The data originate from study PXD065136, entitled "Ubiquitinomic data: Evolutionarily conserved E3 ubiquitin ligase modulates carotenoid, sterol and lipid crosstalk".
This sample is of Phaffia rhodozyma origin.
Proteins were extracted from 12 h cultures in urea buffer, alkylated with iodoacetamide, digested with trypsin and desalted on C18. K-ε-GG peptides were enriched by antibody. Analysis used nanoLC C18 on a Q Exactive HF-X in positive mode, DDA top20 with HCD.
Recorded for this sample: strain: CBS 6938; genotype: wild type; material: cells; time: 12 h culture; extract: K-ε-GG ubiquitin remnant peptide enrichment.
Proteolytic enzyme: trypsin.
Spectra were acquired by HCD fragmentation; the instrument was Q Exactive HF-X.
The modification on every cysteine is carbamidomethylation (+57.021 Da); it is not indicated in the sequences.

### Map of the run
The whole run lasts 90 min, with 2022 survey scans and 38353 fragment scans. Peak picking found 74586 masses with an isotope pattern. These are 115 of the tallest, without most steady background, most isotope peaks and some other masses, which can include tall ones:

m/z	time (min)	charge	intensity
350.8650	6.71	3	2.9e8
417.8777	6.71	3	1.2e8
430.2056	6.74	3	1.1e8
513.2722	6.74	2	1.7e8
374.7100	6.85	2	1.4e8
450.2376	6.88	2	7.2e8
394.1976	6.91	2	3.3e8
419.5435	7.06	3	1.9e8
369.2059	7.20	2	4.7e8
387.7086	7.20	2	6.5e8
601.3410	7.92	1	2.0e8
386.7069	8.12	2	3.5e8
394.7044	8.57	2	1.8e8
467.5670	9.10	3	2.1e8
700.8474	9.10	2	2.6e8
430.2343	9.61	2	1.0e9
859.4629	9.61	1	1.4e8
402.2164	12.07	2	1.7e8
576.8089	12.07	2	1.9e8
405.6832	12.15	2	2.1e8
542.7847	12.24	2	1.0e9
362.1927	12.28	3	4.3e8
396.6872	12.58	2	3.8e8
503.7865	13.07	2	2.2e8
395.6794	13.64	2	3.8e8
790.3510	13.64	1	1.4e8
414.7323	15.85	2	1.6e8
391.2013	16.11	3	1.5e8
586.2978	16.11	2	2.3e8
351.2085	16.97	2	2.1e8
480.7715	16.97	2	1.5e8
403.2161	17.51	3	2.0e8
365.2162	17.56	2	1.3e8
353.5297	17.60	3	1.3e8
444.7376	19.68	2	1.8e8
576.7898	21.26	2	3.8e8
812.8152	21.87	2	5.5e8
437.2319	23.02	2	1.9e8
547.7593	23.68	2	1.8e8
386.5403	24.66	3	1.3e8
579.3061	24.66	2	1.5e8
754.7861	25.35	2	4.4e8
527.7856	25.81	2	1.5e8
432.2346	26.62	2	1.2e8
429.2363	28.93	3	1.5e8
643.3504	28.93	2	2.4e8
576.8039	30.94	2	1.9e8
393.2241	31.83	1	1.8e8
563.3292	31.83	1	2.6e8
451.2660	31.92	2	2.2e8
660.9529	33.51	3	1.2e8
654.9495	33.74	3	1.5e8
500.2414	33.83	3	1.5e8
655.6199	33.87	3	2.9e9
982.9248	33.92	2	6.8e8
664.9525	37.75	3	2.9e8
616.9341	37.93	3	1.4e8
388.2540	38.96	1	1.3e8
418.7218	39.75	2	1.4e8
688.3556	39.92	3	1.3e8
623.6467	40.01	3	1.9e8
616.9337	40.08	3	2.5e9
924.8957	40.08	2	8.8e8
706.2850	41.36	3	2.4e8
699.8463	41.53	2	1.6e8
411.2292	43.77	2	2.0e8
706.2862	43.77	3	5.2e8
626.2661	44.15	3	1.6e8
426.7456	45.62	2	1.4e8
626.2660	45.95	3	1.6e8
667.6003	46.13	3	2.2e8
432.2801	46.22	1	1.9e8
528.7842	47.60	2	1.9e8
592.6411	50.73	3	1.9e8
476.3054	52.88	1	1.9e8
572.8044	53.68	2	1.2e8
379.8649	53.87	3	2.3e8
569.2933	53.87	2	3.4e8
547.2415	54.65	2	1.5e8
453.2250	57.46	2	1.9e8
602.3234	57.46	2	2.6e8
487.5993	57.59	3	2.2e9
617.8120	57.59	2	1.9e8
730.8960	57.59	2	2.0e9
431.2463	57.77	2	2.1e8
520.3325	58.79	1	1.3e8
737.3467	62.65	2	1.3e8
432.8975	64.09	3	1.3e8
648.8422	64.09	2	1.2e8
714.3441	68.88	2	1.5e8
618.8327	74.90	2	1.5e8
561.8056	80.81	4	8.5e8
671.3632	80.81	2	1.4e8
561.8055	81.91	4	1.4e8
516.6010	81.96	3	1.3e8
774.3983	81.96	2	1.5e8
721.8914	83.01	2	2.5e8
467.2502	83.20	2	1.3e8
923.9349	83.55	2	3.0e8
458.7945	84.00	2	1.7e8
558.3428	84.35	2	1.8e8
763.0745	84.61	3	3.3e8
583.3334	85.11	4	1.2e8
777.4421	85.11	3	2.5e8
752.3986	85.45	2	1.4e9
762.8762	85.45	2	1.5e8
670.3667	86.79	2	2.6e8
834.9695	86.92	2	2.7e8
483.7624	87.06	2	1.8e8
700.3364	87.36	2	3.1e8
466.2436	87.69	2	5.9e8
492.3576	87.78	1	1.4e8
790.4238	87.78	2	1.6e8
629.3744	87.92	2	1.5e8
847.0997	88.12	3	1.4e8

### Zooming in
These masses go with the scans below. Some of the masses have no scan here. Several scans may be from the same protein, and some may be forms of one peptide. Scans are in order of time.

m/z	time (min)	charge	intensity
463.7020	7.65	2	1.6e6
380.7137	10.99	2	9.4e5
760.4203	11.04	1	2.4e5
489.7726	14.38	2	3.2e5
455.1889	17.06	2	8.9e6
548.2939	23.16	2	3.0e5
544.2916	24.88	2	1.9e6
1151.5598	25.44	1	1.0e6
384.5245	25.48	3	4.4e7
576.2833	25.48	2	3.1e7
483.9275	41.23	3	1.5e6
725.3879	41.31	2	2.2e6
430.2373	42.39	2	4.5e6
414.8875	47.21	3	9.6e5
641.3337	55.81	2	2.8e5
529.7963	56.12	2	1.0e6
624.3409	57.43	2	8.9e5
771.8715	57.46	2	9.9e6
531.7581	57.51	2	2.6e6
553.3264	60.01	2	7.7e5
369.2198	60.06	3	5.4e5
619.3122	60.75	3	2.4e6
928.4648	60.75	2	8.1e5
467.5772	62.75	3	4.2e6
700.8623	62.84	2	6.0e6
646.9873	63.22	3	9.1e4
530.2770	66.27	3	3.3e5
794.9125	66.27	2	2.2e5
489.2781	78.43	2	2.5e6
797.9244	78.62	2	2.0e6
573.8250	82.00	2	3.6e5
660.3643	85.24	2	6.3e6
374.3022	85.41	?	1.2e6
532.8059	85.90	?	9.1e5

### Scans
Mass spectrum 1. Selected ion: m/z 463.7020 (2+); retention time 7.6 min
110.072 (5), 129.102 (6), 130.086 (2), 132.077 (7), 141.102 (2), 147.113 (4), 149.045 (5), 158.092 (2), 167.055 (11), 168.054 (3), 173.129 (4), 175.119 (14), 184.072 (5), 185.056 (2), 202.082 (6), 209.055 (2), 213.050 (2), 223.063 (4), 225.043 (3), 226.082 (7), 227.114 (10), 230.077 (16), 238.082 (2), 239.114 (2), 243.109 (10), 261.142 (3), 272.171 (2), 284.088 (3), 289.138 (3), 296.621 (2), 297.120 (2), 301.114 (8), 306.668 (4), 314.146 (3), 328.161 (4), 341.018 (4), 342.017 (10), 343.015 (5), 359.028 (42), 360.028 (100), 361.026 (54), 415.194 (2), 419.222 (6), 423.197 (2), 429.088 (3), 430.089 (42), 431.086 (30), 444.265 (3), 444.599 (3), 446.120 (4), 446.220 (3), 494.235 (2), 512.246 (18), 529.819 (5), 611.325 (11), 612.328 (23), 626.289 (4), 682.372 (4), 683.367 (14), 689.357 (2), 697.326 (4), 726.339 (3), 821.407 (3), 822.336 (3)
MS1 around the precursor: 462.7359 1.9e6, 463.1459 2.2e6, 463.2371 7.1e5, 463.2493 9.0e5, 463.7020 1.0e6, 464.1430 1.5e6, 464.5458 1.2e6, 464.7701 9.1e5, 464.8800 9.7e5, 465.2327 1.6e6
ID: NDANPSTHA
Match confidence: 0.90
Protein: Aconitate hydratase, mitochondrial (A0A0F7SWH2, Phaffia rhodozyma)
Matched peaks: 512.246: y_5, 230.077: b_2, 227.114: y_2, 301.114: b_3, 202.082: a_2, 110.072: imm. H, 626.289: y_6, 697.326: y_7, 328.161: y_3, 284.088: b_3-NH3, 213.050: b_2-NH3, 494.235: y_5-H2O, 415.194: y_4

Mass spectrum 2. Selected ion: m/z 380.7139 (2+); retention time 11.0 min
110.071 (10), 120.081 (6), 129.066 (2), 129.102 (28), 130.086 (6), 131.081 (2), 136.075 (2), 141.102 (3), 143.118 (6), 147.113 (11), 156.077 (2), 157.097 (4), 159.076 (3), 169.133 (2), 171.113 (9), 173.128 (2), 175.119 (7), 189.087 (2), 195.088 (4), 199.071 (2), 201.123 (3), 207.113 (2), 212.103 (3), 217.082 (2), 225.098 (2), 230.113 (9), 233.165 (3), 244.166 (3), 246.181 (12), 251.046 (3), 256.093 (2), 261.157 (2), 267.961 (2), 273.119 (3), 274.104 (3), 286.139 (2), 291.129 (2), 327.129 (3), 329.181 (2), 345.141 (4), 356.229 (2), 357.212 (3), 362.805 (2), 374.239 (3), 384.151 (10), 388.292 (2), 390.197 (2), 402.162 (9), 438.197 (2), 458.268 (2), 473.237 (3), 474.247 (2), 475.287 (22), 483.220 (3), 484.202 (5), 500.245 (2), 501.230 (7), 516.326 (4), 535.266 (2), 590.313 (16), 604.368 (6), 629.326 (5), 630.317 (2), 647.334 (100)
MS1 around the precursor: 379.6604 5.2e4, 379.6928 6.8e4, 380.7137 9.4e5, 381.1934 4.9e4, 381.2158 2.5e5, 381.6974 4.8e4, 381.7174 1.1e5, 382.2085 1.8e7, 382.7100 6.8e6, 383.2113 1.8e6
ID: IGDTQVK
Match confidence: 0.95
Protein: Aconitate hydratase, mitochondrial (A0A0F7SWH2, Phaffia rhodozyma)
Matched peaks: 647.334: y_6, 129.102: y_1-H2O, 475.287: y_4, 590.313: y_5, 246.181: y_2, 147.113: y_1, 171.113: b_2, 230.113: int TQ, 402.162: int GDTQ, 130.086: y_1-NH3, 143.118: a_2, 629.326: y_6-H2O, 345.141: int DTQ, 357.212: y_3-NH3, 274.104: int GDT, 327.129: int DTQ-H2O, 374.239: y_3, 212.103: int TQ-H2O, 189.087: int DT-CO, 356.229: y_3-H2O, 217.082: int DT, 329.181: int TQV, 256.093: int GDT-H2O, 286.139: b_3, 199.071: int DT-H2O

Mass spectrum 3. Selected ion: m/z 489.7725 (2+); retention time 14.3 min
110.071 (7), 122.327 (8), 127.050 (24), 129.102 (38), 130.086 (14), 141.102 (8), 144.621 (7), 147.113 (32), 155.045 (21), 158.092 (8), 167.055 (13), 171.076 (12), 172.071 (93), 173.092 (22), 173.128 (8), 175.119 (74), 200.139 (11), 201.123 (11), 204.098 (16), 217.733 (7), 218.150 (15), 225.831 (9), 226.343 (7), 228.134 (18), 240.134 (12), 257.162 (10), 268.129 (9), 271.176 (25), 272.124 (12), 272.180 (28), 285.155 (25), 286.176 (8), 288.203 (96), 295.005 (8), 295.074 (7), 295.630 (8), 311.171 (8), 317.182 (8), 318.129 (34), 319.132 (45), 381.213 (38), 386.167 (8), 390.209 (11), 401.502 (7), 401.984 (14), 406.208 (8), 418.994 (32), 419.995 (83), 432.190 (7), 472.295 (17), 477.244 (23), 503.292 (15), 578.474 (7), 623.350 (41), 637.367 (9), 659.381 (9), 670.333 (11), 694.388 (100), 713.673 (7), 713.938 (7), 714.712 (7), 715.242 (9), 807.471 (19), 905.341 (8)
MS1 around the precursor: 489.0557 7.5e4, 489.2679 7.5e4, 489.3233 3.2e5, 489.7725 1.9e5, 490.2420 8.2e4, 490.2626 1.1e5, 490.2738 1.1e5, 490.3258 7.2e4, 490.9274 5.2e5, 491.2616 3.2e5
ID: GNIAK(gg)YAK
Match confidence: 0.99
Protein: Aconitate hydratase, mitochondrial (A0A0F7SWH2, Phaffia rhodozyma)
Matched peaks: 694.388: y_5, 172.071: b_2, 623.350: y_4, 381.213: y_3, 129.102: y_1-H2O, 147.113: y_1, 285.155: b_3, 477.244: int AK(gg)Y, 155.045: b_2-NH3, 807.471: y_6, 218.150: y_2, 130.086: y_1-NH3, 200.139: y_2-H2O, 201.123: y_2-NH3, 257.162: a_3, 268.129: b_3-NH3

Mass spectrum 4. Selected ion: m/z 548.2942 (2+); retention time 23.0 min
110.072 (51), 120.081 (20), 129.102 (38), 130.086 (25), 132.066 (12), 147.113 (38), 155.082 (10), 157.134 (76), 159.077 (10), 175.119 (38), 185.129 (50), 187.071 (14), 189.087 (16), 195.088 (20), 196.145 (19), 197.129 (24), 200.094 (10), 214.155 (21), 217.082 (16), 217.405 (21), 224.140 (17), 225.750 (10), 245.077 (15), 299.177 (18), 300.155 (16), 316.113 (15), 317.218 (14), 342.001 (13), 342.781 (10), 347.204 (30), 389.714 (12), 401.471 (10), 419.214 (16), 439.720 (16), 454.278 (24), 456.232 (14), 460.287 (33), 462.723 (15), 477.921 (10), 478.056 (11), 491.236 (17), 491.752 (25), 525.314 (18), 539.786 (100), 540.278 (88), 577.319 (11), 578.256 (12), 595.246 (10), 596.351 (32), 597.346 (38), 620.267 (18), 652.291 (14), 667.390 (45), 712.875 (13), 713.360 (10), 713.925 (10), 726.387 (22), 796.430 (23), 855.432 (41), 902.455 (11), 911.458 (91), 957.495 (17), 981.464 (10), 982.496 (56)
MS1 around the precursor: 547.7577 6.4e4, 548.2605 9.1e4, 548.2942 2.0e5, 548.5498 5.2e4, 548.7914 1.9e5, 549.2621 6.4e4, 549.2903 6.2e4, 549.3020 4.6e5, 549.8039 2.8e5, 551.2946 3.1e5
ID: IADEAAAHGLK
Match confidence: 0.99
Protein: Aconitate hydratase, mitochondrial (A0A0F7SWH2, Phaffia rhodozyma)
Matched peaks: 539.786: parent-NH3^2+, 911.458: y_9, 157.134: a_2, 982.496: y_10, 110.072: imm. H, 185.129: b_2, 667.390: y_7, 129.102: y_1-H2O, 147.113: y_1, 596.351: y_6, 491.752: y_10^2+, 130.086: y_1-NH3, 454.278: y_4, 796.430: y_8, 195.088: int HG, 525.314: y_5, 300.155: b_3, 217.082: int DE-CO, 316.113: int ADE, 245.077: int DE, 456.232: y_9^2+, 187.071: int AD, 317.218: y_3, 389.714: y_8-H2O^2+, 159.077: int AD-CO

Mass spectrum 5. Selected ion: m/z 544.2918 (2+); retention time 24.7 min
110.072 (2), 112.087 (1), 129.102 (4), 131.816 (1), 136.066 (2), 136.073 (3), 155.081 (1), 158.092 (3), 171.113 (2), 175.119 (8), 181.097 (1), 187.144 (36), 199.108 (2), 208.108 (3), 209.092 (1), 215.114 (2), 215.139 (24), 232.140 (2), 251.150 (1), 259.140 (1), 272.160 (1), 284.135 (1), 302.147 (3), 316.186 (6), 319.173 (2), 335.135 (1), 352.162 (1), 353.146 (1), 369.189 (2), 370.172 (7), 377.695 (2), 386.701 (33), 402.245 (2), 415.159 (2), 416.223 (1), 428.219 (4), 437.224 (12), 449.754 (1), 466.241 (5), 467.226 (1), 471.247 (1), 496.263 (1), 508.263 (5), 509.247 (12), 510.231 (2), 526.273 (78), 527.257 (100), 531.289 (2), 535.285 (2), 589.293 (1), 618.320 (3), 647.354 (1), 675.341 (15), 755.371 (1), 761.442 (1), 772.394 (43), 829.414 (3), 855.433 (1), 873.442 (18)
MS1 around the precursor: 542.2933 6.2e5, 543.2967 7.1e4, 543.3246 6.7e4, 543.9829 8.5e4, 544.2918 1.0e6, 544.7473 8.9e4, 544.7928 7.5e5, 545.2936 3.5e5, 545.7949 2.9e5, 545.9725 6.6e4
ID: TITPGSEQVR
Match confidence: 0.99
Protein: Aconitate hydratase, mitochondrial (A0A0F7SWH2, Phaffia rhodozyma)
Matched peaks: 772.394: y_7, 187.144: a_2, 386.701: y_7^2+, 215.139: b_2, 873.442: y_8, 675.341: y_6, 437.224: y_8^2+, 175.119: y_1, 316.186: b_3, 428.219: y_8-H2O^2+, 618.320: y_5, 158.092: y_1-NH3, 171.113: int TP-CO, 199.108: int TP, 377.695: y_7-H2O^2+, 402.245: y_3, 535.285: parent-H2O^2+, 531.289: y_4, 155.081: int PG, 755.371: y_7-NH3, 181.097: int TP-H2O, 112.087: imm. R-NH3, 855.433: y_8-H2O

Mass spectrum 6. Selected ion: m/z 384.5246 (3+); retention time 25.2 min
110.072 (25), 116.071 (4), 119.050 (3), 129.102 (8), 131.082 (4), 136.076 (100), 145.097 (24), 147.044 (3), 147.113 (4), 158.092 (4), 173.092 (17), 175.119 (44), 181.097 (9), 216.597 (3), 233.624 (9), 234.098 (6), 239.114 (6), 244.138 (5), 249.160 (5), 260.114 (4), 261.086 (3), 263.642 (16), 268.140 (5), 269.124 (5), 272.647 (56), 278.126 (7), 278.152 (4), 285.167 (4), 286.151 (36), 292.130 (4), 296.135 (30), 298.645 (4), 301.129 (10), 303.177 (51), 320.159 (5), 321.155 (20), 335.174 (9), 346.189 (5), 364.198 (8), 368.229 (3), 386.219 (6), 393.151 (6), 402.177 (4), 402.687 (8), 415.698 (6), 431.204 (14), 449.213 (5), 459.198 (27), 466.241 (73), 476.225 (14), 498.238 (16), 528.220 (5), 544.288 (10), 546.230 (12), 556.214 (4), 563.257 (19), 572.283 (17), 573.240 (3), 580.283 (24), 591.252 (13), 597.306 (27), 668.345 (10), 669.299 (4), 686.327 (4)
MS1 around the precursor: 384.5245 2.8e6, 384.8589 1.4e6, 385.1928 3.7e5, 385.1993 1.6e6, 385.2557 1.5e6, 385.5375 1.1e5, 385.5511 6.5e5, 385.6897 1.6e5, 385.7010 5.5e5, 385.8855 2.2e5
ID: GTHYINYQR
Match confidence: 0.99
Protein: Aconitate hydratase, mitochondrial (A0A0F7SWH2, Phaffia rhodozyma)
Matched peaks: 136.076: imm. Y, 466.241: y_3, 303.177: y_2, 175.119: y_1, 286.151: y_2-NH3, 296.135: b_3, 459.198: b_4, 110.072: imm. H, 580.283: y_4, 563.257: y_4-NH3, 572.283: b_5, 431.204: a_4, 301.129: int HY, 544.288: a_5, 233.624: y_3^2+, 278.126: b_3-H2O, 239.114: int TH, 449.213: y_3-NH3, 268.140: a_3, 686.327: b_6, 285.167: y_2-H2O, 131.082: a_2, 402.177: int THY, 669.299: b_6-NH3, 158.092: y_1-NH3, 292.130: int YQ
Apparently also in the isolation window: TAVYGMK (2+), giving 147.113: y_1, 173.092: b_2, 278.152: y_2, 335.174: y_3, 498.238: y_4, 597.306: y_5, 668.345: y_6

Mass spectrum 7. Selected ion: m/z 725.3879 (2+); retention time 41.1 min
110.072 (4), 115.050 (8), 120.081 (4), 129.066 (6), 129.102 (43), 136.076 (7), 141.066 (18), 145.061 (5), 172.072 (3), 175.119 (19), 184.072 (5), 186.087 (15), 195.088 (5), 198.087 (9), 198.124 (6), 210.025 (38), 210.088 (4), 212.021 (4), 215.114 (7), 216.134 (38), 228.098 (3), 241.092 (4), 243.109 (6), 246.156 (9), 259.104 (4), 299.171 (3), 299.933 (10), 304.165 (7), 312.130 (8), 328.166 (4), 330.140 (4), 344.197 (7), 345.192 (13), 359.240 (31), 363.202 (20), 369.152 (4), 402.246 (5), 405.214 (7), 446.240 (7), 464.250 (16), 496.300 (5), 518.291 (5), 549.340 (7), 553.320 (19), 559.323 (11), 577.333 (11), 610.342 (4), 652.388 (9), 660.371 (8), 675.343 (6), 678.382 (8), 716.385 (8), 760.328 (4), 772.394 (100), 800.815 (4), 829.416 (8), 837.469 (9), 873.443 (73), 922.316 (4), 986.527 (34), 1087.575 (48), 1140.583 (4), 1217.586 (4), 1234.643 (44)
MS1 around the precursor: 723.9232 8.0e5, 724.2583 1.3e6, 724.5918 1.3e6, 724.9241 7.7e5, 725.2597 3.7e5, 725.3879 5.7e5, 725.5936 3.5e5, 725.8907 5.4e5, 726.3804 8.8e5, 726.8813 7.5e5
Compared with scan 5, this peptide measures about 362.19 Da heavier. The peaks in common include scan 5's y_1, y_3, y_6, y_7 and y_8. Shifted by that mass: that scan's b_2 to 577.333 (b_5 here), b_3 to 678.382 (b_6 here).
ID: SKFTITPGSEQVR
Match confidence: 0.99
Protein: Aconitate hydratase, mitochondrial (A0A0F7SWH2, Phaffia rhodozyma)
Matched peaks: 772.394: y_7, 873.443: y_8, 1087.575: y_10, 1234.643: y_11, 216.134: b_2, 986.527: y_9, 363.202: b_3, 175.119: y_1, 464.250: b_4, 345.192: b_3-H2O, 559.323: b_5-H2O, 577.333: b_5, 660.371: b_6-H2O, 678.382: b_6, 716.385: parent-H2O^2+, 446.240: b_4-H2O, 549.340: a_5, 198.124: b_2-H2O, 675.343: y_6, 145.061: int GS, 402.246: y_3, 120.081: imm. F

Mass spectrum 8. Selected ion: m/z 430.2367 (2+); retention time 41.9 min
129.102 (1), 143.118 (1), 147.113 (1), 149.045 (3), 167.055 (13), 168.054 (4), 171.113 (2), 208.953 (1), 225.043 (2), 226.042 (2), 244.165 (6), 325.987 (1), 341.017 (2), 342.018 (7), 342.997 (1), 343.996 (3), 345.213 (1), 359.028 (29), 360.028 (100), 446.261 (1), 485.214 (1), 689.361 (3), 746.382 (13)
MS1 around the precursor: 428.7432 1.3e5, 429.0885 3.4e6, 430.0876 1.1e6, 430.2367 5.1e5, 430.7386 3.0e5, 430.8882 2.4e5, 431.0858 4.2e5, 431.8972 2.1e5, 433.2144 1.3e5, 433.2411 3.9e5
ID: IGGWTTPK
Match confidence: 0.90
Protein: Aconitate hydratase, mitochondrial (A0A0F7SWH2, Phaffia rhodozyma)
Matched peaks: 746.382: y_7, 244.165: y_2, 689.361: y_6, 171.113: b_2, 129.102: y_1-H2O, 345.213: y_3, 147.113: y_1, 446.261: y_4, 143.118: a_2

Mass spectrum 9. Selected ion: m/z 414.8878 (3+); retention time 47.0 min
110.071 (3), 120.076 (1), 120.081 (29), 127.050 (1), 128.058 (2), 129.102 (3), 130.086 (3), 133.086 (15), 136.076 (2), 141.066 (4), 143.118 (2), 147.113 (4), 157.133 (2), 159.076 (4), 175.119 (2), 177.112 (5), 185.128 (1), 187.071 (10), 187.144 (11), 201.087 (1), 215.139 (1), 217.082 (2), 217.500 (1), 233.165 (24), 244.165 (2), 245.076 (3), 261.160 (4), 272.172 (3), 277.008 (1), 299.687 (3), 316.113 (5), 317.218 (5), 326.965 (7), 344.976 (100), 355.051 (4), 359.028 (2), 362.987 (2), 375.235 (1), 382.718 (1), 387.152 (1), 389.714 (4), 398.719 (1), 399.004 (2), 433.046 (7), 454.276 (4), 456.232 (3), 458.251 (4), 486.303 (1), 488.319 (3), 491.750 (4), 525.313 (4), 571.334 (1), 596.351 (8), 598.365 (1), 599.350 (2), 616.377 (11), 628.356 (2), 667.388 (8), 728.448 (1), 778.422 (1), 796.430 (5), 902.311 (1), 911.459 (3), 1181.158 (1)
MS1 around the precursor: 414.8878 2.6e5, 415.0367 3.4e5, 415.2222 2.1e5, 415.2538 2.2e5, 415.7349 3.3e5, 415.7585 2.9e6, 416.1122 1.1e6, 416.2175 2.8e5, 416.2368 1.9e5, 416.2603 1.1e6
Against scan 4, the neutral mass is about 147.07 Da heavier. The peaks in common include that scan's y_4, y_5, y_6, y_7, y_8, y_9, y_9^2+ and y_10^2+.
ID: FIADEAAAHGLK
Match confidence: 0.99
Protein: Aconitate hydratase, mitochondrial (A0A0F7SWH2, Phaffia rhodozyma)
Matched peaks: 120.081: imm. F, 233.165: a_2, 667.388: y_7, 596.351: y_6, 796.430: y_8, 316.113: int ADE, 317.218: y_3, 525.313: y_5, 389.714: y_8-H2O^2+, 454.276: y_4, 491.750: y_10^2+, 147.113: y_1, 261.160: b_2, 129.102: y_1-H2O, 110.071: imm. H, 911.459: y_9, 130.086: y_1-NH3, 456.232: y_9^2+, 778.422: y_8-H2O, 398.719: y_8^2+, 387.152: int ADEA

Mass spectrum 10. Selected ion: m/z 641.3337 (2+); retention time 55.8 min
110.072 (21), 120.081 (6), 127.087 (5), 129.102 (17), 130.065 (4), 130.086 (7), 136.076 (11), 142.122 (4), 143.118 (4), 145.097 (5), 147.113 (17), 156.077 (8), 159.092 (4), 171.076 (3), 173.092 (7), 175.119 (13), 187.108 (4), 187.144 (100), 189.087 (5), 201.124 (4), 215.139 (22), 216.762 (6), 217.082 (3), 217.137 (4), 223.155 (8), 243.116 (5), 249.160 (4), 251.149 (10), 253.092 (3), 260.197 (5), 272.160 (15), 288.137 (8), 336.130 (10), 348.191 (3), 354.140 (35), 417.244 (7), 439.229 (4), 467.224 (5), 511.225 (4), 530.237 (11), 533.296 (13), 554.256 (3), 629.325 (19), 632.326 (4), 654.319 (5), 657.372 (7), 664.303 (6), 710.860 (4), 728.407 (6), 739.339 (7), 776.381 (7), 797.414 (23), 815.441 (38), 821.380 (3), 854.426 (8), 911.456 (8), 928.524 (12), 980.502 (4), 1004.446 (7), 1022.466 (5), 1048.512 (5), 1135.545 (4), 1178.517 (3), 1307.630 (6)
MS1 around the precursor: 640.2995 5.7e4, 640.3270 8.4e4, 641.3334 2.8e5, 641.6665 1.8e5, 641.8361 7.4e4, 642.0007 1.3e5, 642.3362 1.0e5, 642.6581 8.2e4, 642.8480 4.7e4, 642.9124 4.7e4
ID: TDHISAGGPWLK
Match confidence: 0.99
Protein: Aconitate hydratase, mitochondrial (A0A0F7SWH2, Phaffia rhodozyma)
Matched peaks: 815.441: y_8, 354.140: b_3, 110.072: imm. H, 147.113: y_1, 129.102: y_1-H2O, 272.160: int ISA, 533.296: y_10^2+, 928.524: y_9, 336.130: b_3-H2O, 130.086: y_1-NH3, 657.372: y_6, 739.339: b_8, 664.303: b_7-H2O, 728.407: y_7, 467.224: b_4, 260.197: y_2, 189.087: a_2, 1022.466: b_10, 159.092: imm. W, 632.326: parent-H2O^2+, 1135.545: b_11, 439.229: a_4, 554.256: b_5, 217.082: b_2

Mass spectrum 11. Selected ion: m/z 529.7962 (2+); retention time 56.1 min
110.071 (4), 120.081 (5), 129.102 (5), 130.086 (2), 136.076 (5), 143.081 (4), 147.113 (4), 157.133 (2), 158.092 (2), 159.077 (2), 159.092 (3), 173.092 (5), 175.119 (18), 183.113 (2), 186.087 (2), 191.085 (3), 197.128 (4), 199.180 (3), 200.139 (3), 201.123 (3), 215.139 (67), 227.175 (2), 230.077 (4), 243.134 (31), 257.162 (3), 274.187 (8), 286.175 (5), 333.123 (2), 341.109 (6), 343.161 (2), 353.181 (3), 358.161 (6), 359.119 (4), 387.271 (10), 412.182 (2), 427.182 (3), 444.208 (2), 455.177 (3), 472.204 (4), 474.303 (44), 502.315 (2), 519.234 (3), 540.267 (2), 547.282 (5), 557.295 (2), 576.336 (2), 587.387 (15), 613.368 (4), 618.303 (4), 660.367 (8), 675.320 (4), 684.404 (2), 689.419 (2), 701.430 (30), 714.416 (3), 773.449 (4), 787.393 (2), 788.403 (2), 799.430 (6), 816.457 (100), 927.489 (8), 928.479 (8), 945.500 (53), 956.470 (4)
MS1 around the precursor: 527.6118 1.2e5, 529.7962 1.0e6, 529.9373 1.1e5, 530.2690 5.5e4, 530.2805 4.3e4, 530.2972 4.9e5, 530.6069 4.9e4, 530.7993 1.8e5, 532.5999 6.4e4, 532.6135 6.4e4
ID: IEDNLSIVR
Match confidence: 0.99
Protein: Aconitate hydratase, mitochondrial (A0A0F7SWH2, Phaffia rhodozyma)
Matched peaks: 816.457: y_7, 215.139: a_2, 945.500: y_8, 474.303: y_4, 243.134: b_2, 701.430: y_6, 175.119: y_1, 587.387: y_5, 387.271: y_3, 274.187: y_2, 927.489: y_8-H2O, 928.479: y_8-NH3, 358.161: b_3, 799.430: y_7-NH3, 341.109: int EDN-H2O, 359.119: int EDN, 472.204: b_4, 230.077: int DN, 257.162: y_2-NH3, 201.123: int LS, 455.177: b_4-NH3, 343.161: int DNL, 183.113: int LS-H2O, 684.404: y_6-NH3, 158.092: y_1-NH3, 444.208: a_4
Apparently also in the isolation window: TALLLSPSTR (2+), giving 173.092: b_2, 286.175: b_3, 547.282: y_5, 660.367: y_6, 773.449: y_7

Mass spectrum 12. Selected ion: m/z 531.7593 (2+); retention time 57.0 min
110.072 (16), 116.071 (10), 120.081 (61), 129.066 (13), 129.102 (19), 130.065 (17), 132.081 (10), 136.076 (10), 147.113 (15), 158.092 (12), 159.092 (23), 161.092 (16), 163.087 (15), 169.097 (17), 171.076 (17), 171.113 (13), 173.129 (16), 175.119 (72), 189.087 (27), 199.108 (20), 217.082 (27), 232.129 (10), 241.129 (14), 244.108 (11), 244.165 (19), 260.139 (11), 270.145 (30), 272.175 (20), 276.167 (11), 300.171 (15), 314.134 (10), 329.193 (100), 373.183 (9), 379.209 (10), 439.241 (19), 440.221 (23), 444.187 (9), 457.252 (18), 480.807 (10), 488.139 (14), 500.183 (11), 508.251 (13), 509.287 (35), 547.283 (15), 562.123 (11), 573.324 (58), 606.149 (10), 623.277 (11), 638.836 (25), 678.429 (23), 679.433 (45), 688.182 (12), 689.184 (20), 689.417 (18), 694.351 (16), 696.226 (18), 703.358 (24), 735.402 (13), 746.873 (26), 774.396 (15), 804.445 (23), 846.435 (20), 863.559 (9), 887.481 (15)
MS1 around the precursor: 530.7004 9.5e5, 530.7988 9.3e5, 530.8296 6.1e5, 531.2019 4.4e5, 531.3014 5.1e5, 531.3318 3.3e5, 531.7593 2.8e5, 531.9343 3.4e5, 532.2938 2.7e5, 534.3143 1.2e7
ID: TN(deam)SWPSELK
Match confidence: 0.35
Protein: Aconitate hydratase, mitochondrial (A0A0F7SWH2, Phaffia rhodozyma), if the peptide is right
Matched peaks: 573.324: y_5, 217.082: b_2, 189.087: a_2, 159.092: imm. W, 846.435: y_7, 129.102: y_1-H2O, 147.113: y_1

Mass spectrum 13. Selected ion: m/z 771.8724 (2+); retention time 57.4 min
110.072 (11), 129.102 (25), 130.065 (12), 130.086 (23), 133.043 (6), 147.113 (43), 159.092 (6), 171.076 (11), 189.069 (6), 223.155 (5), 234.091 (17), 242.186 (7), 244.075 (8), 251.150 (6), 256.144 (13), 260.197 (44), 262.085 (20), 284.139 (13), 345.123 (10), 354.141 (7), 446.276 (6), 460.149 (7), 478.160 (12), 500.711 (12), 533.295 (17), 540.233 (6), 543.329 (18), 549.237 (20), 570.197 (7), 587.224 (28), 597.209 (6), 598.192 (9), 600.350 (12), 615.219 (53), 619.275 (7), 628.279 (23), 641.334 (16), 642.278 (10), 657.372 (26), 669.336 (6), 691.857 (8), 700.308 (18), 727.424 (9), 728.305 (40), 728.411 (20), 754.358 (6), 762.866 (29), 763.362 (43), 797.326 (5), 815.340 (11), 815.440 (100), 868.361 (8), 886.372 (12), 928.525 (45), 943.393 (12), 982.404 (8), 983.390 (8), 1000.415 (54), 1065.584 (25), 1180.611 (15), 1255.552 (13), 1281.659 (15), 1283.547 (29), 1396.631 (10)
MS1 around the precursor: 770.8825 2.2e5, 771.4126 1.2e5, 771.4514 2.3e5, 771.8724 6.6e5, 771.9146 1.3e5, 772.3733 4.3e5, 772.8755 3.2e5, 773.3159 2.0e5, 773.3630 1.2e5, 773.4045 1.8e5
Relative to scan 10, this peptide measures about 261.08 Da heavier. Shared peaks include scan 10's y_1, y_2, y_6, y_7, y_8, y_9 and y_10^2+. Shifted by that mass: that scan's b_2 to 478.160 (b_4 here), b_3 to 615.219 (b_5 here), b_4 to 728.305 (b_6 here), b_5 to 815.340 (b_7 here), b_8 to 1000.415 (b_10 here).
ID: CTTDHISAGGPWLK
Match confidence: 0.99
Protein: Aconitate hydratase, mitochondrial (A0A0F7SWH2, Phaffia rhodozyma)
Matched peaks: 815.440: y_8, 1000.415: b_10, 615.219: b_5, 928.525: y_9, 260.197: y_2, 763.362: parent-NH3^2+, 147.113: y_1, 728.305: b_6, 762.866: parent-H2O^2+, 1283.547: b_12, 587.224: a_5, 657.372: y_6, 129.102: y_1-H2O, 1065.584: y_10, 130.086: y_1-NH3, 728.411: y_7, 262.085: b_2, 549.237: b_11^2+, 700.308: a_6, 543.329: y_4, 533.295: y_10^2+, 234.091: a_2, 641.334: y_12^2+, 1281.659: y_12, 1180.611: y_11, 256.144: int PW-CO, 284.139: int PW, 1255.552: a_12, 478.160: b_4, 600.350: y_5, 500.711: b_10^2+, 943.393: b_9, 886.372: b_8, 815.340: b_7, 110.072: imm. H, 345.123: b_3-H2O, 1396.631: b_13, 642.278: b_12^2+, 868.361: b_8-H2O, 244.075: b_2-H2O, 691.857: y_13^2+, 982.404: b_10-H2O, 354.141: int TDH, 460.149: b_4-H2O, 242.186: y_2-H2O, 251.150: int HI, 597.209: b_5-H2O, 159.092: imm. W, 446.276: y_3, 133.043: a_1, 540.233: b_11-H2O^2+, 797.326: b_7-H2O, 223.155: int HI-CO

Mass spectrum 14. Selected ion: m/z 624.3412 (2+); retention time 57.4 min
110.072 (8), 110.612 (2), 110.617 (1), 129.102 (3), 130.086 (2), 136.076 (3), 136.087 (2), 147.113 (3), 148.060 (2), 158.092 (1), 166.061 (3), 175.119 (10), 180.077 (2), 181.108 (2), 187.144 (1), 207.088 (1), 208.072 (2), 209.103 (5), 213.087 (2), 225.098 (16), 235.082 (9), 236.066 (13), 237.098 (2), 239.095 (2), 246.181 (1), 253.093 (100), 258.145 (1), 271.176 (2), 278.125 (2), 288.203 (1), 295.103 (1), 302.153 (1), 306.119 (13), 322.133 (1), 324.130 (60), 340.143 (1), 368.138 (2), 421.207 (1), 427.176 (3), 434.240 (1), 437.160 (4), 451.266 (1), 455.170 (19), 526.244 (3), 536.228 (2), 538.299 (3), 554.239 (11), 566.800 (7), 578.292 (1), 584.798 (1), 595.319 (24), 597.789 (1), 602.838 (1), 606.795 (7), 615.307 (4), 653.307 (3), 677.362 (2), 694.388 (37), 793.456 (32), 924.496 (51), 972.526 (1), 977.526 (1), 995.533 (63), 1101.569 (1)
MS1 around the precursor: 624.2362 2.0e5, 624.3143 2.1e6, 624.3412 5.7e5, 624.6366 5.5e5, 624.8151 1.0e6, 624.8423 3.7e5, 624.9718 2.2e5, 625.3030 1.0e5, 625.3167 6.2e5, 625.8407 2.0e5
ID: no reliable match

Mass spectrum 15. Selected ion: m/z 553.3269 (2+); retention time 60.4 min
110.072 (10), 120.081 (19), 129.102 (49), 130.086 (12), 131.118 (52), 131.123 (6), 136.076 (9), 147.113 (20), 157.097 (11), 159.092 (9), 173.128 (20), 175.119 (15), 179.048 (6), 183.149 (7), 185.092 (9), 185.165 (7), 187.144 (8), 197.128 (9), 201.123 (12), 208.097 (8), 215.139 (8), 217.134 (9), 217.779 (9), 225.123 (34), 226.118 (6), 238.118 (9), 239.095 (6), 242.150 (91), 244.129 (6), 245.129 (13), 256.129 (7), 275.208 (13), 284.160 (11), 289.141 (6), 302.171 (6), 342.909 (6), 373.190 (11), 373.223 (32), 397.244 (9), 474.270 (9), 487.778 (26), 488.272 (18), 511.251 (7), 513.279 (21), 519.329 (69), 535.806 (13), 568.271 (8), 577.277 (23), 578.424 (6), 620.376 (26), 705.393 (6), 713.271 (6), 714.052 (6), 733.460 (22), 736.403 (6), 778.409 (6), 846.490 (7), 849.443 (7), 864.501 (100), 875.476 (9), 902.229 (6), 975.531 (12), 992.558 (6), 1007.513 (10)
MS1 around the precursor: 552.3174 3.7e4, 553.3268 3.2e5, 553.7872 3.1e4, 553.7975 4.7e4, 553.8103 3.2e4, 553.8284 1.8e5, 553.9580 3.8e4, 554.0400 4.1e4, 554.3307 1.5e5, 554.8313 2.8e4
ID: LQMLTPFKK
Match confidence: 0.99
Protein: Aconitate hydratase, mitochondrial (A0A0F7SWH2, Phaffia rhodozyma)
Matched peaks: 864.501: y_7, 242.150: b_2, 519.329: y_4, 129.102: y_1-H2O, 225.123: b_2-NH3, 373.223: int PFK, 487.778: y_8-H2O^2+, 620.376: y_5, 733.460: y_6, 147.113: y_1, 120.081: imm. F, 488.272: y_8-NH3^2+, 275.208: y_2, 245.129: int PF, 130.086: y_1-NH3, 975.531: y_8-NH3, 373.190: b_3, 197.128: int LT-H2O, 217.134: int PF-CO, 474.270: int TPFK, 187.144: int LT-CO, 215.139: int LT, 846.490: y_7-H2O, 992.558: y_8

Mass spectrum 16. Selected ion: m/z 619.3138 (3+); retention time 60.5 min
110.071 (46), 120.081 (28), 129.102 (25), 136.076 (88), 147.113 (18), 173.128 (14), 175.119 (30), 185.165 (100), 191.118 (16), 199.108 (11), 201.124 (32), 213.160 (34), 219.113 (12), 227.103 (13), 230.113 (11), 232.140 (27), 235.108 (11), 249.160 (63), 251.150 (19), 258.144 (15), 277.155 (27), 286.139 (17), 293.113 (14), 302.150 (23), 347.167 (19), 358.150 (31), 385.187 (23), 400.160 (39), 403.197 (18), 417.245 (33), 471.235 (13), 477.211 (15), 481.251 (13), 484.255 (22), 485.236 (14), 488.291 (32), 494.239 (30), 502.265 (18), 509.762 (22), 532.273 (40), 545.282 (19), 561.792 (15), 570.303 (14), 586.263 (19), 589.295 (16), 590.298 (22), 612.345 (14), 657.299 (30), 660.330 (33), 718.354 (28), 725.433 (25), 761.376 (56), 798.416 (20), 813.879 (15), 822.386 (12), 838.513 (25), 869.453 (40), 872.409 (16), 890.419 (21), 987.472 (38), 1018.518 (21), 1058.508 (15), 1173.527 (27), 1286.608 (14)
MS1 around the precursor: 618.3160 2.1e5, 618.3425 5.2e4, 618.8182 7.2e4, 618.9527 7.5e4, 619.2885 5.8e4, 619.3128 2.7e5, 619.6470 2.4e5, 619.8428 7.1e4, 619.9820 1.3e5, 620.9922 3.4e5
ID: IVYGHLDAPETQDIER
Match confidence: 0.99
Protein: Aconitate hydratase, mitochondrial (A0A0F7SWH2, Phaffia rhodozyma)
Matched peaks: 185.165: a_2, 136.076: imm. Y, 761.376: y_6, 110.071: imm. H, 532.273: y_4, 869.453: b_8, 987.472: y_8, 213.160: b_2, 660.330: y_5, 417.245: y_3, 358.150: int YGH, 494.239: y_8^2+, 175.119: y_1, 1173.527: y_10, 890.419: y_7, 798.416: b_7, 251.150: int HL, 872.409: y_7-H2O, 1058.508: y_9, 813.879: y_14-NH3^2+, 570.303: b_5, 485.236: y_8-H2O^2+, 471.235: int YGHL, 227.103: int PE, 822.386: y_14^2+, 199.108: int PE-CO, 230.113: int TQ
Apparently also in the isolation window: DFHLLSHLQK (2+), giving 147.113: y_1, 400.160: b_3, 612.345: y_5, 725.433: y_6, 838.513: y_7

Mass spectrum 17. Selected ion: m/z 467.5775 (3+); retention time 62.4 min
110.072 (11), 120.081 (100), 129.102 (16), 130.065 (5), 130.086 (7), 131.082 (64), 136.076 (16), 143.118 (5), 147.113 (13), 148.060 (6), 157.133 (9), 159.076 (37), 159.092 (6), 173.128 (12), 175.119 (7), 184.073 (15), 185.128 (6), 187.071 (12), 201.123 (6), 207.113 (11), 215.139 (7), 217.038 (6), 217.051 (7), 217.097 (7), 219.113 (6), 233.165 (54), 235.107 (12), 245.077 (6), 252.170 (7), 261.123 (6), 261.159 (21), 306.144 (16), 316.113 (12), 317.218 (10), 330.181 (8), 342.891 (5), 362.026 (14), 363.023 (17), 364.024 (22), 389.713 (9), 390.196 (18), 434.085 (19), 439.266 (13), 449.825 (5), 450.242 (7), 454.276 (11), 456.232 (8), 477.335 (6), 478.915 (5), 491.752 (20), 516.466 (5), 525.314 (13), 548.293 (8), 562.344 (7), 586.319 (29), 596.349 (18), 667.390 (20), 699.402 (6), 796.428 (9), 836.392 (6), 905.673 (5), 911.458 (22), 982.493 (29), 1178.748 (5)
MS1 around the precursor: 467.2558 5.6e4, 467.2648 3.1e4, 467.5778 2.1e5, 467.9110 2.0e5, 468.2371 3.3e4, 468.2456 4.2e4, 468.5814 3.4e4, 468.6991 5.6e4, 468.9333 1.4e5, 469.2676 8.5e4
Against scan 9, the neutral mass is about 158.07 Da heavier. Recurring here: that scan's y_4, y_5, y_6, y_7, y_8, y_9, y_9^2+ and y_10^2+.
ID: SAFIADEAAAHGLK
Match confidence: 0.99
Protein: Aconitate hydratase, mitochondrial (A0A0F7SWH2, Phaffia rhodozyma)
Matched peaks: 120.081: imm. F, 131.082: a_2, 233.165: int FI-CO, 159.076: b_2, 982.493: y_10, 911.458: y_9, 261.159: int FI, 667.390: y_7, 491.752: y_10^2+, 596.349: y_6, 306.144: b_3, 129.102: y_1-H2O, 525.314: y_5, 147.113: y_1, 316.113: int ADE, 187.071: int AD, 110.072: imm. H, 454.276: y_4, 317.218: y_3, 389.713: y_8-H2O^2+, 796.428: y_8, 157.133: int IA-CO, 456.232: y_9^2+, 548.293: y_11^2+, 130.086: y_1-NH3, 185.128: int IA, 245.077: int DE, 219.113: int AF

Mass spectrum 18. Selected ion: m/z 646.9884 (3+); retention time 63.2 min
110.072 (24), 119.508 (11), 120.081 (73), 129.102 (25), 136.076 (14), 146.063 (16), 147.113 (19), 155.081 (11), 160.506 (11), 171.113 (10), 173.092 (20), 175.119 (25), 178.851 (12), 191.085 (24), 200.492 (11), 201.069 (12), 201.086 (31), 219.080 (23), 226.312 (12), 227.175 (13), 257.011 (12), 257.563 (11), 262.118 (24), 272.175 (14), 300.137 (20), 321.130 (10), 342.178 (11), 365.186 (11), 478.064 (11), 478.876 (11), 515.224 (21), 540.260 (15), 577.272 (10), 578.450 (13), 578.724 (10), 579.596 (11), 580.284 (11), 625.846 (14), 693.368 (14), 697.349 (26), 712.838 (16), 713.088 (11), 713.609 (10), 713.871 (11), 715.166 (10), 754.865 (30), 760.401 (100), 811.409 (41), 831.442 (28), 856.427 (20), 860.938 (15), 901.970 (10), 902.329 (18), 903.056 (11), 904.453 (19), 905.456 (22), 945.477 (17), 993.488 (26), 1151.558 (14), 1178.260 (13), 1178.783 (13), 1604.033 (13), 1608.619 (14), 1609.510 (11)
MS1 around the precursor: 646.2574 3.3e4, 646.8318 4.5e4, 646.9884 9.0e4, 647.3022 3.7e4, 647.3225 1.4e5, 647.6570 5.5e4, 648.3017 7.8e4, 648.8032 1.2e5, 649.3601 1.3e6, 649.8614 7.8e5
ID: MSVLDK(gg)GTHYINYQR
Match confidence: 0.99
Protein: Aconitate hydratase, mitochondrial (A0A0F7SWH2, Phaffia rhodozyma)
Matched peaks: 811.409: y_12^2+, 754.865: y_11^2+, 697.349: y_10^2+, 993.488: y_7, 175.119: y_1, 110.072: imm. H, 191.085: a_2, 219.080: b_2, 856.427: y_6, 300.137: b_3-H2O, 904.453: y_14^2+, 860.938: y_13^2+, 693.368: y_5, 1151.558: y_9, 136.076: imm. Y, 201.069: b_2-H2O, 580.284: y_4

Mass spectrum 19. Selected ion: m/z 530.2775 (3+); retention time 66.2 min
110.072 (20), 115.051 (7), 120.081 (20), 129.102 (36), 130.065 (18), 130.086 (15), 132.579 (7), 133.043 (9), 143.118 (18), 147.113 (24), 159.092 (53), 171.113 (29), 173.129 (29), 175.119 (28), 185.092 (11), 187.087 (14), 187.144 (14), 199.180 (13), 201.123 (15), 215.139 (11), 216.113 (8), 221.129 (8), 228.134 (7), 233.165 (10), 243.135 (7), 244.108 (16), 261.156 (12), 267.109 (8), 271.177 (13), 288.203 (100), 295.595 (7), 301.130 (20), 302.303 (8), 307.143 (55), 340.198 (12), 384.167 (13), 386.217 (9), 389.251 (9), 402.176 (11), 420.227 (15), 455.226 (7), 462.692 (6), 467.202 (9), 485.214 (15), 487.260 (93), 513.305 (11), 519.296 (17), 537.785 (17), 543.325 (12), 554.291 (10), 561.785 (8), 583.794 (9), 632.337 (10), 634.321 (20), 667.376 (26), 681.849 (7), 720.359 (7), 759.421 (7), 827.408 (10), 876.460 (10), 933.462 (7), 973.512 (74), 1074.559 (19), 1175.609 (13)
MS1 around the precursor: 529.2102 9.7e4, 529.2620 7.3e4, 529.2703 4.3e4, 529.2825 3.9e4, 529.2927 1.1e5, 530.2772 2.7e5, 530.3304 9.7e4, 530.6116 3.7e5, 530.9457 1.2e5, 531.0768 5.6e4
Relative to scan 8, the neutral mass is about 729.35 Da heavier. Shared peaks include that scan's b_2 and y_1. Moved by the same mass: scan 8's y_2 to 973.512 (y_7 here), y_3 to 1074.559 (y_8 here), y_4 to 1175.609 (y_9 here).
ID: IGGWTTPK(gg)DVICK
Match confidence: 0.99
Protein: Aconitate hydratase, mitochondrial (A0A0F7SWH2, Phaffia rhodozyma)
Matched peaks: 487.260: y_7^2+, 973.512: y_7, 307.143: y_2, 159.092: imm. W, 129.102: y_1-H2O, 171.113: b_2, 667.376: int PK(gg)DVI, 147.113: y_1, 301.130: int GGW, 634.321: y_5, 1074.559: y_8, 143.118: a_2, 519.296: y_4, 537.785: y_8^2+, 244.108: int GW, 130.086: y_1-NH3, 420.227: y_3, 1175.609: y_9, 340.198: int PK(gg), 402.176: int GGWT, 554.291: int PK(gg)DV, 827.408: int PK(gg)DVIC, 876.460: y_6, 133.043: imm. C(cam), 216.113: int GW-CO, 455.226: int PK(gg)D, 115.051: int GG, 228.134: b_3

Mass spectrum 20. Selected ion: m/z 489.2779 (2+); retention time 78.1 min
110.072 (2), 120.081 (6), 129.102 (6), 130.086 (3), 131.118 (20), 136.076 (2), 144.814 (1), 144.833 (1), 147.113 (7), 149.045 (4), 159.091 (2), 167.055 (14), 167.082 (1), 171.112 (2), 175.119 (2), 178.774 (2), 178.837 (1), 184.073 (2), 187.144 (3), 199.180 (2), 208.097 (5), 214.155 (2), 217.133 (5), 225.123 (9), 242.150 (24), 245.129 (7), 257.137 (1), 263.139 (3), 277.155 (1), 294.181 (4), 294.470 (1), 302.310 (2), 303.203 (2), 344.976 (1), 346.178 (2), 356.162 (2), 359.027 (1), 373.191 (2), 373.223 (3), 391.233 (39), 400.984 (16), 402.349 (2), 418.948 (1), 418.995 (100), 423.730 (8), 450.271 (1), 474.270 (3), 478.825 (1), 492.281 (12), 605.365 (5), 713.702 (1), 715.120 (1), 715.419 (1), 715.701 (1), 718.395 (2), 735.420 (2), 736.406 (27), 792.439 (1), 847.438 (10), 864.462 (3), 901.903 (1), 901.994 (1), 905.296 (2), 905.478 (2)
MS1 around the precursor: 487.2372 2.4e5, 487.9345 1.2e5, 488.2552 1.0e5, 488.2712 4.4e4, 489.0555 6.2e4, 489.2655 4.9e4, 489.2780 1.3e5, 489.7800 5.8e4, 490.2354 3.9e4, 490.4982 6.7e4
Relative to scan 15, the neutral mass is about 128.10 Da lighter. Shared peaks include scan 15's b_2, b_3 and y_1. Moved by the same mass: that scan's y_4 to 391.233 (y_3 here), y_5 to 492.281 (y_4 here), y_6 to 605.365 (y_5 here), y_7 to 736.406 (y_6 here), y_8 to 864.462 (y_7 here).
ID: LQMLTPFK
Match confidence: 0.99
Protein: Aconitate hydratase, mitochondrial (A0A0F7SWH2, Phaffia rhodozyma)
Matched peaks: 391.233: y_3, 736.406: y_6, 242.150: b_2, 492.281: y_4, 847.438: y_7-NH3, 225.123: b_2-NH3, 423.730: y_7-H2O^2+, 147.113: y_1, 245.129: int PF, 129.102: y_1-H2O, 120.081: imm. F, 217.133: int PF-CO, 605.365: y_5, 294.181: y_2, 864.462: y_7, 474.270: y_4-H2O, 373.223: y_3-H2O, 130.086: y_1-NH3, 214.155: a_2, 373.191: b_3, 356.162: b_3-NH3, 346.178: int MLT, 718.395: y_6-H2O, 277.155: y_2-NH3

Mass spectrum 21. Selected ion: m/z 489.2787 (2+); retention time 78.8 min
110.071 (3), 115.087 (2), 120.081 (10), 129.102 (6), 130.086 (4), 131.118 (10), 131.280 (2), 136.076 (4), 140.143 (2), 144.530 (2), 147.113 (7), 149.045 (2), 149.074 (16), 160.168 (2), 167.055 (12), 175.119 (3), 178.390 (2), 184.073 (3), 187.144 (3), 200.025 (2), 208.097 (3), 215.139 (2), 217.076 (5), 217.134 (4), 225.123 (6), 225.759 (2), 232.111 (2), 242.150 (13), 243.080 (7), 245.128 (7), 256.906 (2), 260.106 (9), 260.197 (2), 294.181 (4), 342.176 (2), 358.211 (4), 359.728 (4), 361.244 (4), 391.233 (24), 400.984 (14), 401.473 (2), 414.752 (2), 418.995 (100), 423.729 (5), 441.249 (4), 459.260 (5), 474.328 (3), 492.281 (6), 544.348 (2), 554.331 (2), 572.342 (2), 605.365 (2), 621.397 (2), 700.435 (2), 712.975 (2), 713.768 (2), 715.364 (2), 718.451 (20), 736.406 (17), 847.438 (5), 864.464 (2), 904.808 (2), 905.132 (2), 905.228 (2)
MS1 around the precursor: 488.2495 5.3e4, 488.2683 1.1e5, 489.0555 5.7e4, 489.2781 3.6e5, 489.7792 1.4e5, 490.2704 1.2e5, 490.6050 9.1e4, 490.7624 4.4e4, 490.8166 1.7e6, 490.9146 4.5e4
Same precursor as scan 20. Recurring here: scan 20's b_2, y_1, y_2, y_3, y_4, y_5, y_6 and y_7.
ID: LQMLTPFK
Match confidence: 0.99
Protein: Aconitate hydratase, mitochondrial (A0A0F7SWH2, Phaffia rhodozyma)
Matched peaks: 391.233: y_3, 736.406: y_6, 242.150: b_2, 120.081: imm. F, 147.113: y_1, 225.123: b_2-NH3, 129.102: y_1-H2O, 492.281: y_4, 423.729: y_7-H2O^2+, 459.260: int LTPF, 847.438: y_7-NH3, 294.181: y_2, 130.086: y_1-NH3, 864.464: y_7, 605.365: y_5

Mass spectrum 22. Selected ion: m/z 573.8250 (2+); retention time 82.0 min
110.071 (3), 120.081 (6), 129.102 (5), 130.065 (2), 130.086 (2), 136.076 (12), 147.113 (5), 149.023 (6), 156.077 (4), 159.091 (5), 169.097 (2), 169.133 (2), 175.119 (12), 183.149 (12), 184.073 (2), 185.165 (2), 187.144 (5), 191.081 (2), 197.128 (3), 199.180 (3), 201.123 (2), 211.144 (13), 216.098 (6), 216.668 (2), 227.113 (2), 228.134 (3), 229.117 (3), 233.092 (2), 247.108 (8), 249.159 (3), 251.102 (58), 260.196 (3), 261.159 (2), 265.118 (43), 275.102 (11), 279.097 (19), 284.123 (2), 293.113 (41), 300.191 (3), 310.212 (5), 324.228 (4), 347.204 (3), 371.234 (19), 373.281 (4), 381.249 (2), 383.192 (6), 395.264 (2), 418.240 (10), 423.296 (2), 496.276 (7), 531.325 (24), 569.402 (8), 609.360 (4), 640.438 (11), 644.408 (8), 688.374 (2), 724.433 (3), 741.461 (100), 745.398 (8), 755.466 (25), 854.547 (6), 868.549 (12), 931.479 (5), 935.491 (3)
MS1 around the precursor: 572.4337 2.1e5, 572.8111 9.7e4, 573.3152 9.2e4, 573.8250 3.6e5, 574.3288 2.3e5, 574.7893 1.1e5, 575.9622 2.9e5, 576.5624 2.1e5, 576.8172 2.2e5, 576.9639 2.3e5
ID: DYIDAPVLIK
Match confidence: 0.98
Protein: Aconitate hydratase, mitochondrial (A0A0F7SWH2, Phaffia rhodozyma)
Matched peaks: 251.102: a_2, 755.466: y_7, 279.097: b_2, 136.076: imm. Y, 868.549: y_8, 640.438: y_6, 569.402: y_5, 383.192: int DAPV, 310.212: int PVL, 129.102: y_1-H2O, 147.113: y_1, 373.281: y_3, 260.196: y_2, 423.296: int PVLI, 381.249: int APVL, 130.086: y_1-NH3, 284.123: int DAP
Apparently also in the isolation window: EYIPLLATAR (2+), giving 175.119: y_1, 293.113: b_2, 347.204: y_3, 418.240: y_4, 531.325: y_5, 644.408: y_6, 741.461: y_7, 854.547: y_8

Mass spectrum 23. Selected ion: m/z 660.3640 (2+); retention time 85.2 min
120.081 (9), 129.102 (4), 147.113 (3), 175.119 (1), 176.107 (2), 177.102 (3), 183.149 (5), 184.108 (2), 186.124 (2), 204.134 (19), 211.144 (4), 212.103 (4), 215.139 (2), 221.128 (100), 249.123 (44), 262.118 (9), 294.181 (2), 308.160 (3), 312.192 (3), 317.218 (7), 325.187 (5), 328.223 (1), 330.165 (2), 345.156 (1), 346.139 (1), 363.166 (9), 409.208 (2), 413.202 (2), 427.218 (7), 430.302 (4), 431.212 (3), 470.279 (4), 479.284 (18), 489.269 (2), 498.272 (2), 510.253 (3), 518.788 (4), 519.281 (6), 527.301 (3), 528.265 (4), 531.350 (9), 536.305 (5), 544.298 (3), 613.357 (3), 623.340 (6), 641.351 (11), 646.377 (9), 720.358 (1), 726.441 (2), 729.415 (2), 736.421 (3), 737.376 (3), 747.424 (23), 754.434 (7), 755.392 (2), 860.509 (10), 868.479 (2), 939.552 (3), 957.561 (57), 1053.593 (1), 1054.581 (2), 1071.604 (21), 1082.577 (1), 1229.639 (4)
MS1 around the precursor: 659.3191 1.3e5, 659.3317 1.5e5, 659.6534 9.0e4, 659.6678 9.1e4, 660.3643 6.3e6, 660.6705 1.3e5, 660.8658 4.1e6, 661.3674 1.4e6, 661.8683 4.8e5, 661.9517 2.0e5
ID: TFNPLTDTLIGK
Match confidence: 0.99
Protein: Aconitate hydratase, mitochondrial (A0A0F7SWH2, Phaffia rhodozyma)
Matched peaks: 221.128: a_2, 957.561: y_9, 249.123: b_2, 747.424: y_7, 1071.604: y_10, 204.134: y_2, 479.284: y_9^2+, 641.351: int PLTDTL, 860.509: y_8, 531.350: y_5, 646.377: y_6, 262.118: int FN, 120.081: imm. F, 363.166: b_3, 427.218: int PLTD, 317.218: y_3, 183.149: int PL-CO, 325.187: int NPL, 536.305: y_10^2+, 430.302: y_4, 211.144: int PL, 212.103: int NP, 470.279: y_9-H2O^2+, 528.265: int PLTDT, 129.102: y_1-H2O, 939.552: y_9-H2O, 312.192: int PLT, 527.301: y_10-H2O^2+, 431.212: int LTDT, 147.113: y_1, 186.124: y_2-H2O, 184.108: int NP-CO, 215.139: int LT, 1054.581: y_10-NH3, 294.181: int PLT-H2O, 729.415: y_7-H2O, 330.165: int LTD, 345.156: b_3-H2O, 1053.593: y_10-H2O, 346.139: b_3-NH3, 328.223: int TLI

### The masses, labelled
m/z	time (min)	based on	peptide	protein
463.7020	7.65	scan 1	NDANPSTHA	Aconitate hydratase, mitochondrial (A0A0F7SWH2)
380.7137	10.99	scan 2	IGDTQVK	Aconitate hydratase, mitochondrial (A0A0F7SWH2)
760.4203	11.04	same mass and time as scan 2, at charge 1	IGDTQVK	Aconitate hydratase, mitochondrial (A0A0F7SWH2)
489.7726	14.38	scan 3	GNIAK(gg)YAK	Aconitate hydratase, mitochondrial (A0A0F7SWH2)
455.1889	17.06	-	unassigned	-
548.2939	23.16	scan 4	IADEAAAHGLK	Aconitate hydratase, mitochondrial (A0A0F7SWH2)
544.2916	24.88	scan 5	TITPGSEQVR	Aconitate hydratase, mitochondrial (A0A0F7SWH2)
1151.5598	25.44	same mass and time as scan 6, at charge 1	GTHYINYQR	Aconitate hydratase, mitochondrial (A0A0F7SWH2)
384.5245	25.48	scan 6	GTHYINYQR	Aconitate hydratase, mitochondrial (A0A0F7SWH2)
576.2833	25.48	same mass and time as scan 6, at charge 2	GTHYINYQR	Aconitate hydratase, mitochondrial (A0A0F7SWH2)
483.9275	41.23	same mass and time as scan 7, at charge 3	SKFTITPGSEQVR	Aconitate hydratase, mitochondrial (A0A0F7SWH2)
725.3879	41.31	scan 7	SKFTITPGSEQVR	Aconitate hydratase, mitochondrial (A0A0F7SWH2)
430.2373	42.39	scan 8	IGGWTTPK	Aconitate hydratase, mitochondrial (A0A0F7SWH2)
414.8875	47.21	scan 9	FIADEAAAHGLK	Aconitate hydratase, mitochondrial (A0A0F7SWH2)
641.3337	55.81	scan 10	TDHISAGGPWLK	Aconitate hydratase, mitochondrial (A0A0F7SWH2)
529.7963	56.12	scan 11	IEDNLSIVR	Aconitate hydratase, mitochondrial (A0A0F7SWH2)
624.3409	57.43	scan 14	unassigned	-
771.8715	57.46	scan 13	CTTDHISAGGPWLK	Aconitate hydratase, mitochondrial (A0A0F7SWH2)
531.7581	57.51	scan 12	TN(deam)SWPSELK (only a guess)	Aconitate hydratase, mitochondrial (A0A0F7SWH2), if the peptide is right
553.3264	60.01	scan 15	LQMLTPFKK	Aconitate hydratase, mitochondrial (A0A0F7SWH2)
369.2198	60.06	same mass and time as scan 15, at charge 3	LQMLTPFKK	Aconitate hydratase, mitochondrial (A0A0F7SWH2)
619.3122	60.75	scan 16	IVYGHLDAPETQDIER	Aconitate hydratase, mitochondrial (A0A0F7SWH2)
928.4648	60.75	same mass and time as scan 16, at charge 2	IVYGHLDAPETQDIER	Aconitate hydratase, mitochondrial (A0A0F7SWH2)
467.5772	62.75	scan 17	SAFIADEAAAHGLK	Aconitate hydratase, mitochondrial (A0A0F7SWH2)
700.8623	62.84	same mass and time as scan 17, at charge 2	SAFIADEAAAHGLK	Aconitate hydratase, mitochondrial (A0A0F7SWH2)
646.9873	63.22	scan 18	MSVLDK(gg)GTHYINYQR	Aconitate hydratase, mitochondrial (A0A0F7SWH2)
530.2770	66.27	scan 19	IGGWTTPK(gg)DVICK	Aconitate hydratase, mitochondrial (A0A0F7SWH2)
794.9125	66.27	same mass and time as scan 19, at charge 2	IGGWTTPK(gg)DVICK	Aconitate hydratase, mitochondrial (A0A0F7SWH2)
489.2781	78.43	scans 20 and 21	LQMLTPFK	Aconitate hydratase, mitochondrial (A0A0F7SWH2)
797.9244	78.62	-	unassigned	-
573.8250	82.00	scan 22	DYIDAPVLIK	Aconitate hydratase, mitochondrial (A0A0F7SWH2)
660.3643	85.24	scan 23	TFNPLTDTLIGK	Aconitate hydratase, mitochondrial (A0A0F7SWH2)
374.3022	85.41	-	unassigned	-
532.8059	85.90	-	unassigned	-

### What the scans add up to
- Scans 1, 2, 3, 4, 5, 6, 7, 8, 9, 10, 11, 13, 15, 16, 17, 18, 19, 20, 21, 22 and 23: 20 peptides of Aconitate hydratase, mitochondrial (A0A0F7SWH2, Phaffia rhodozyma). These scans cover residues 25-55, 68-83, 237-249, 312-319, 395-408, 411-423, 479-487, 505-516, 564-572, 577-586 and 591-604 of its 782 residues. Scan 12 may belong here too.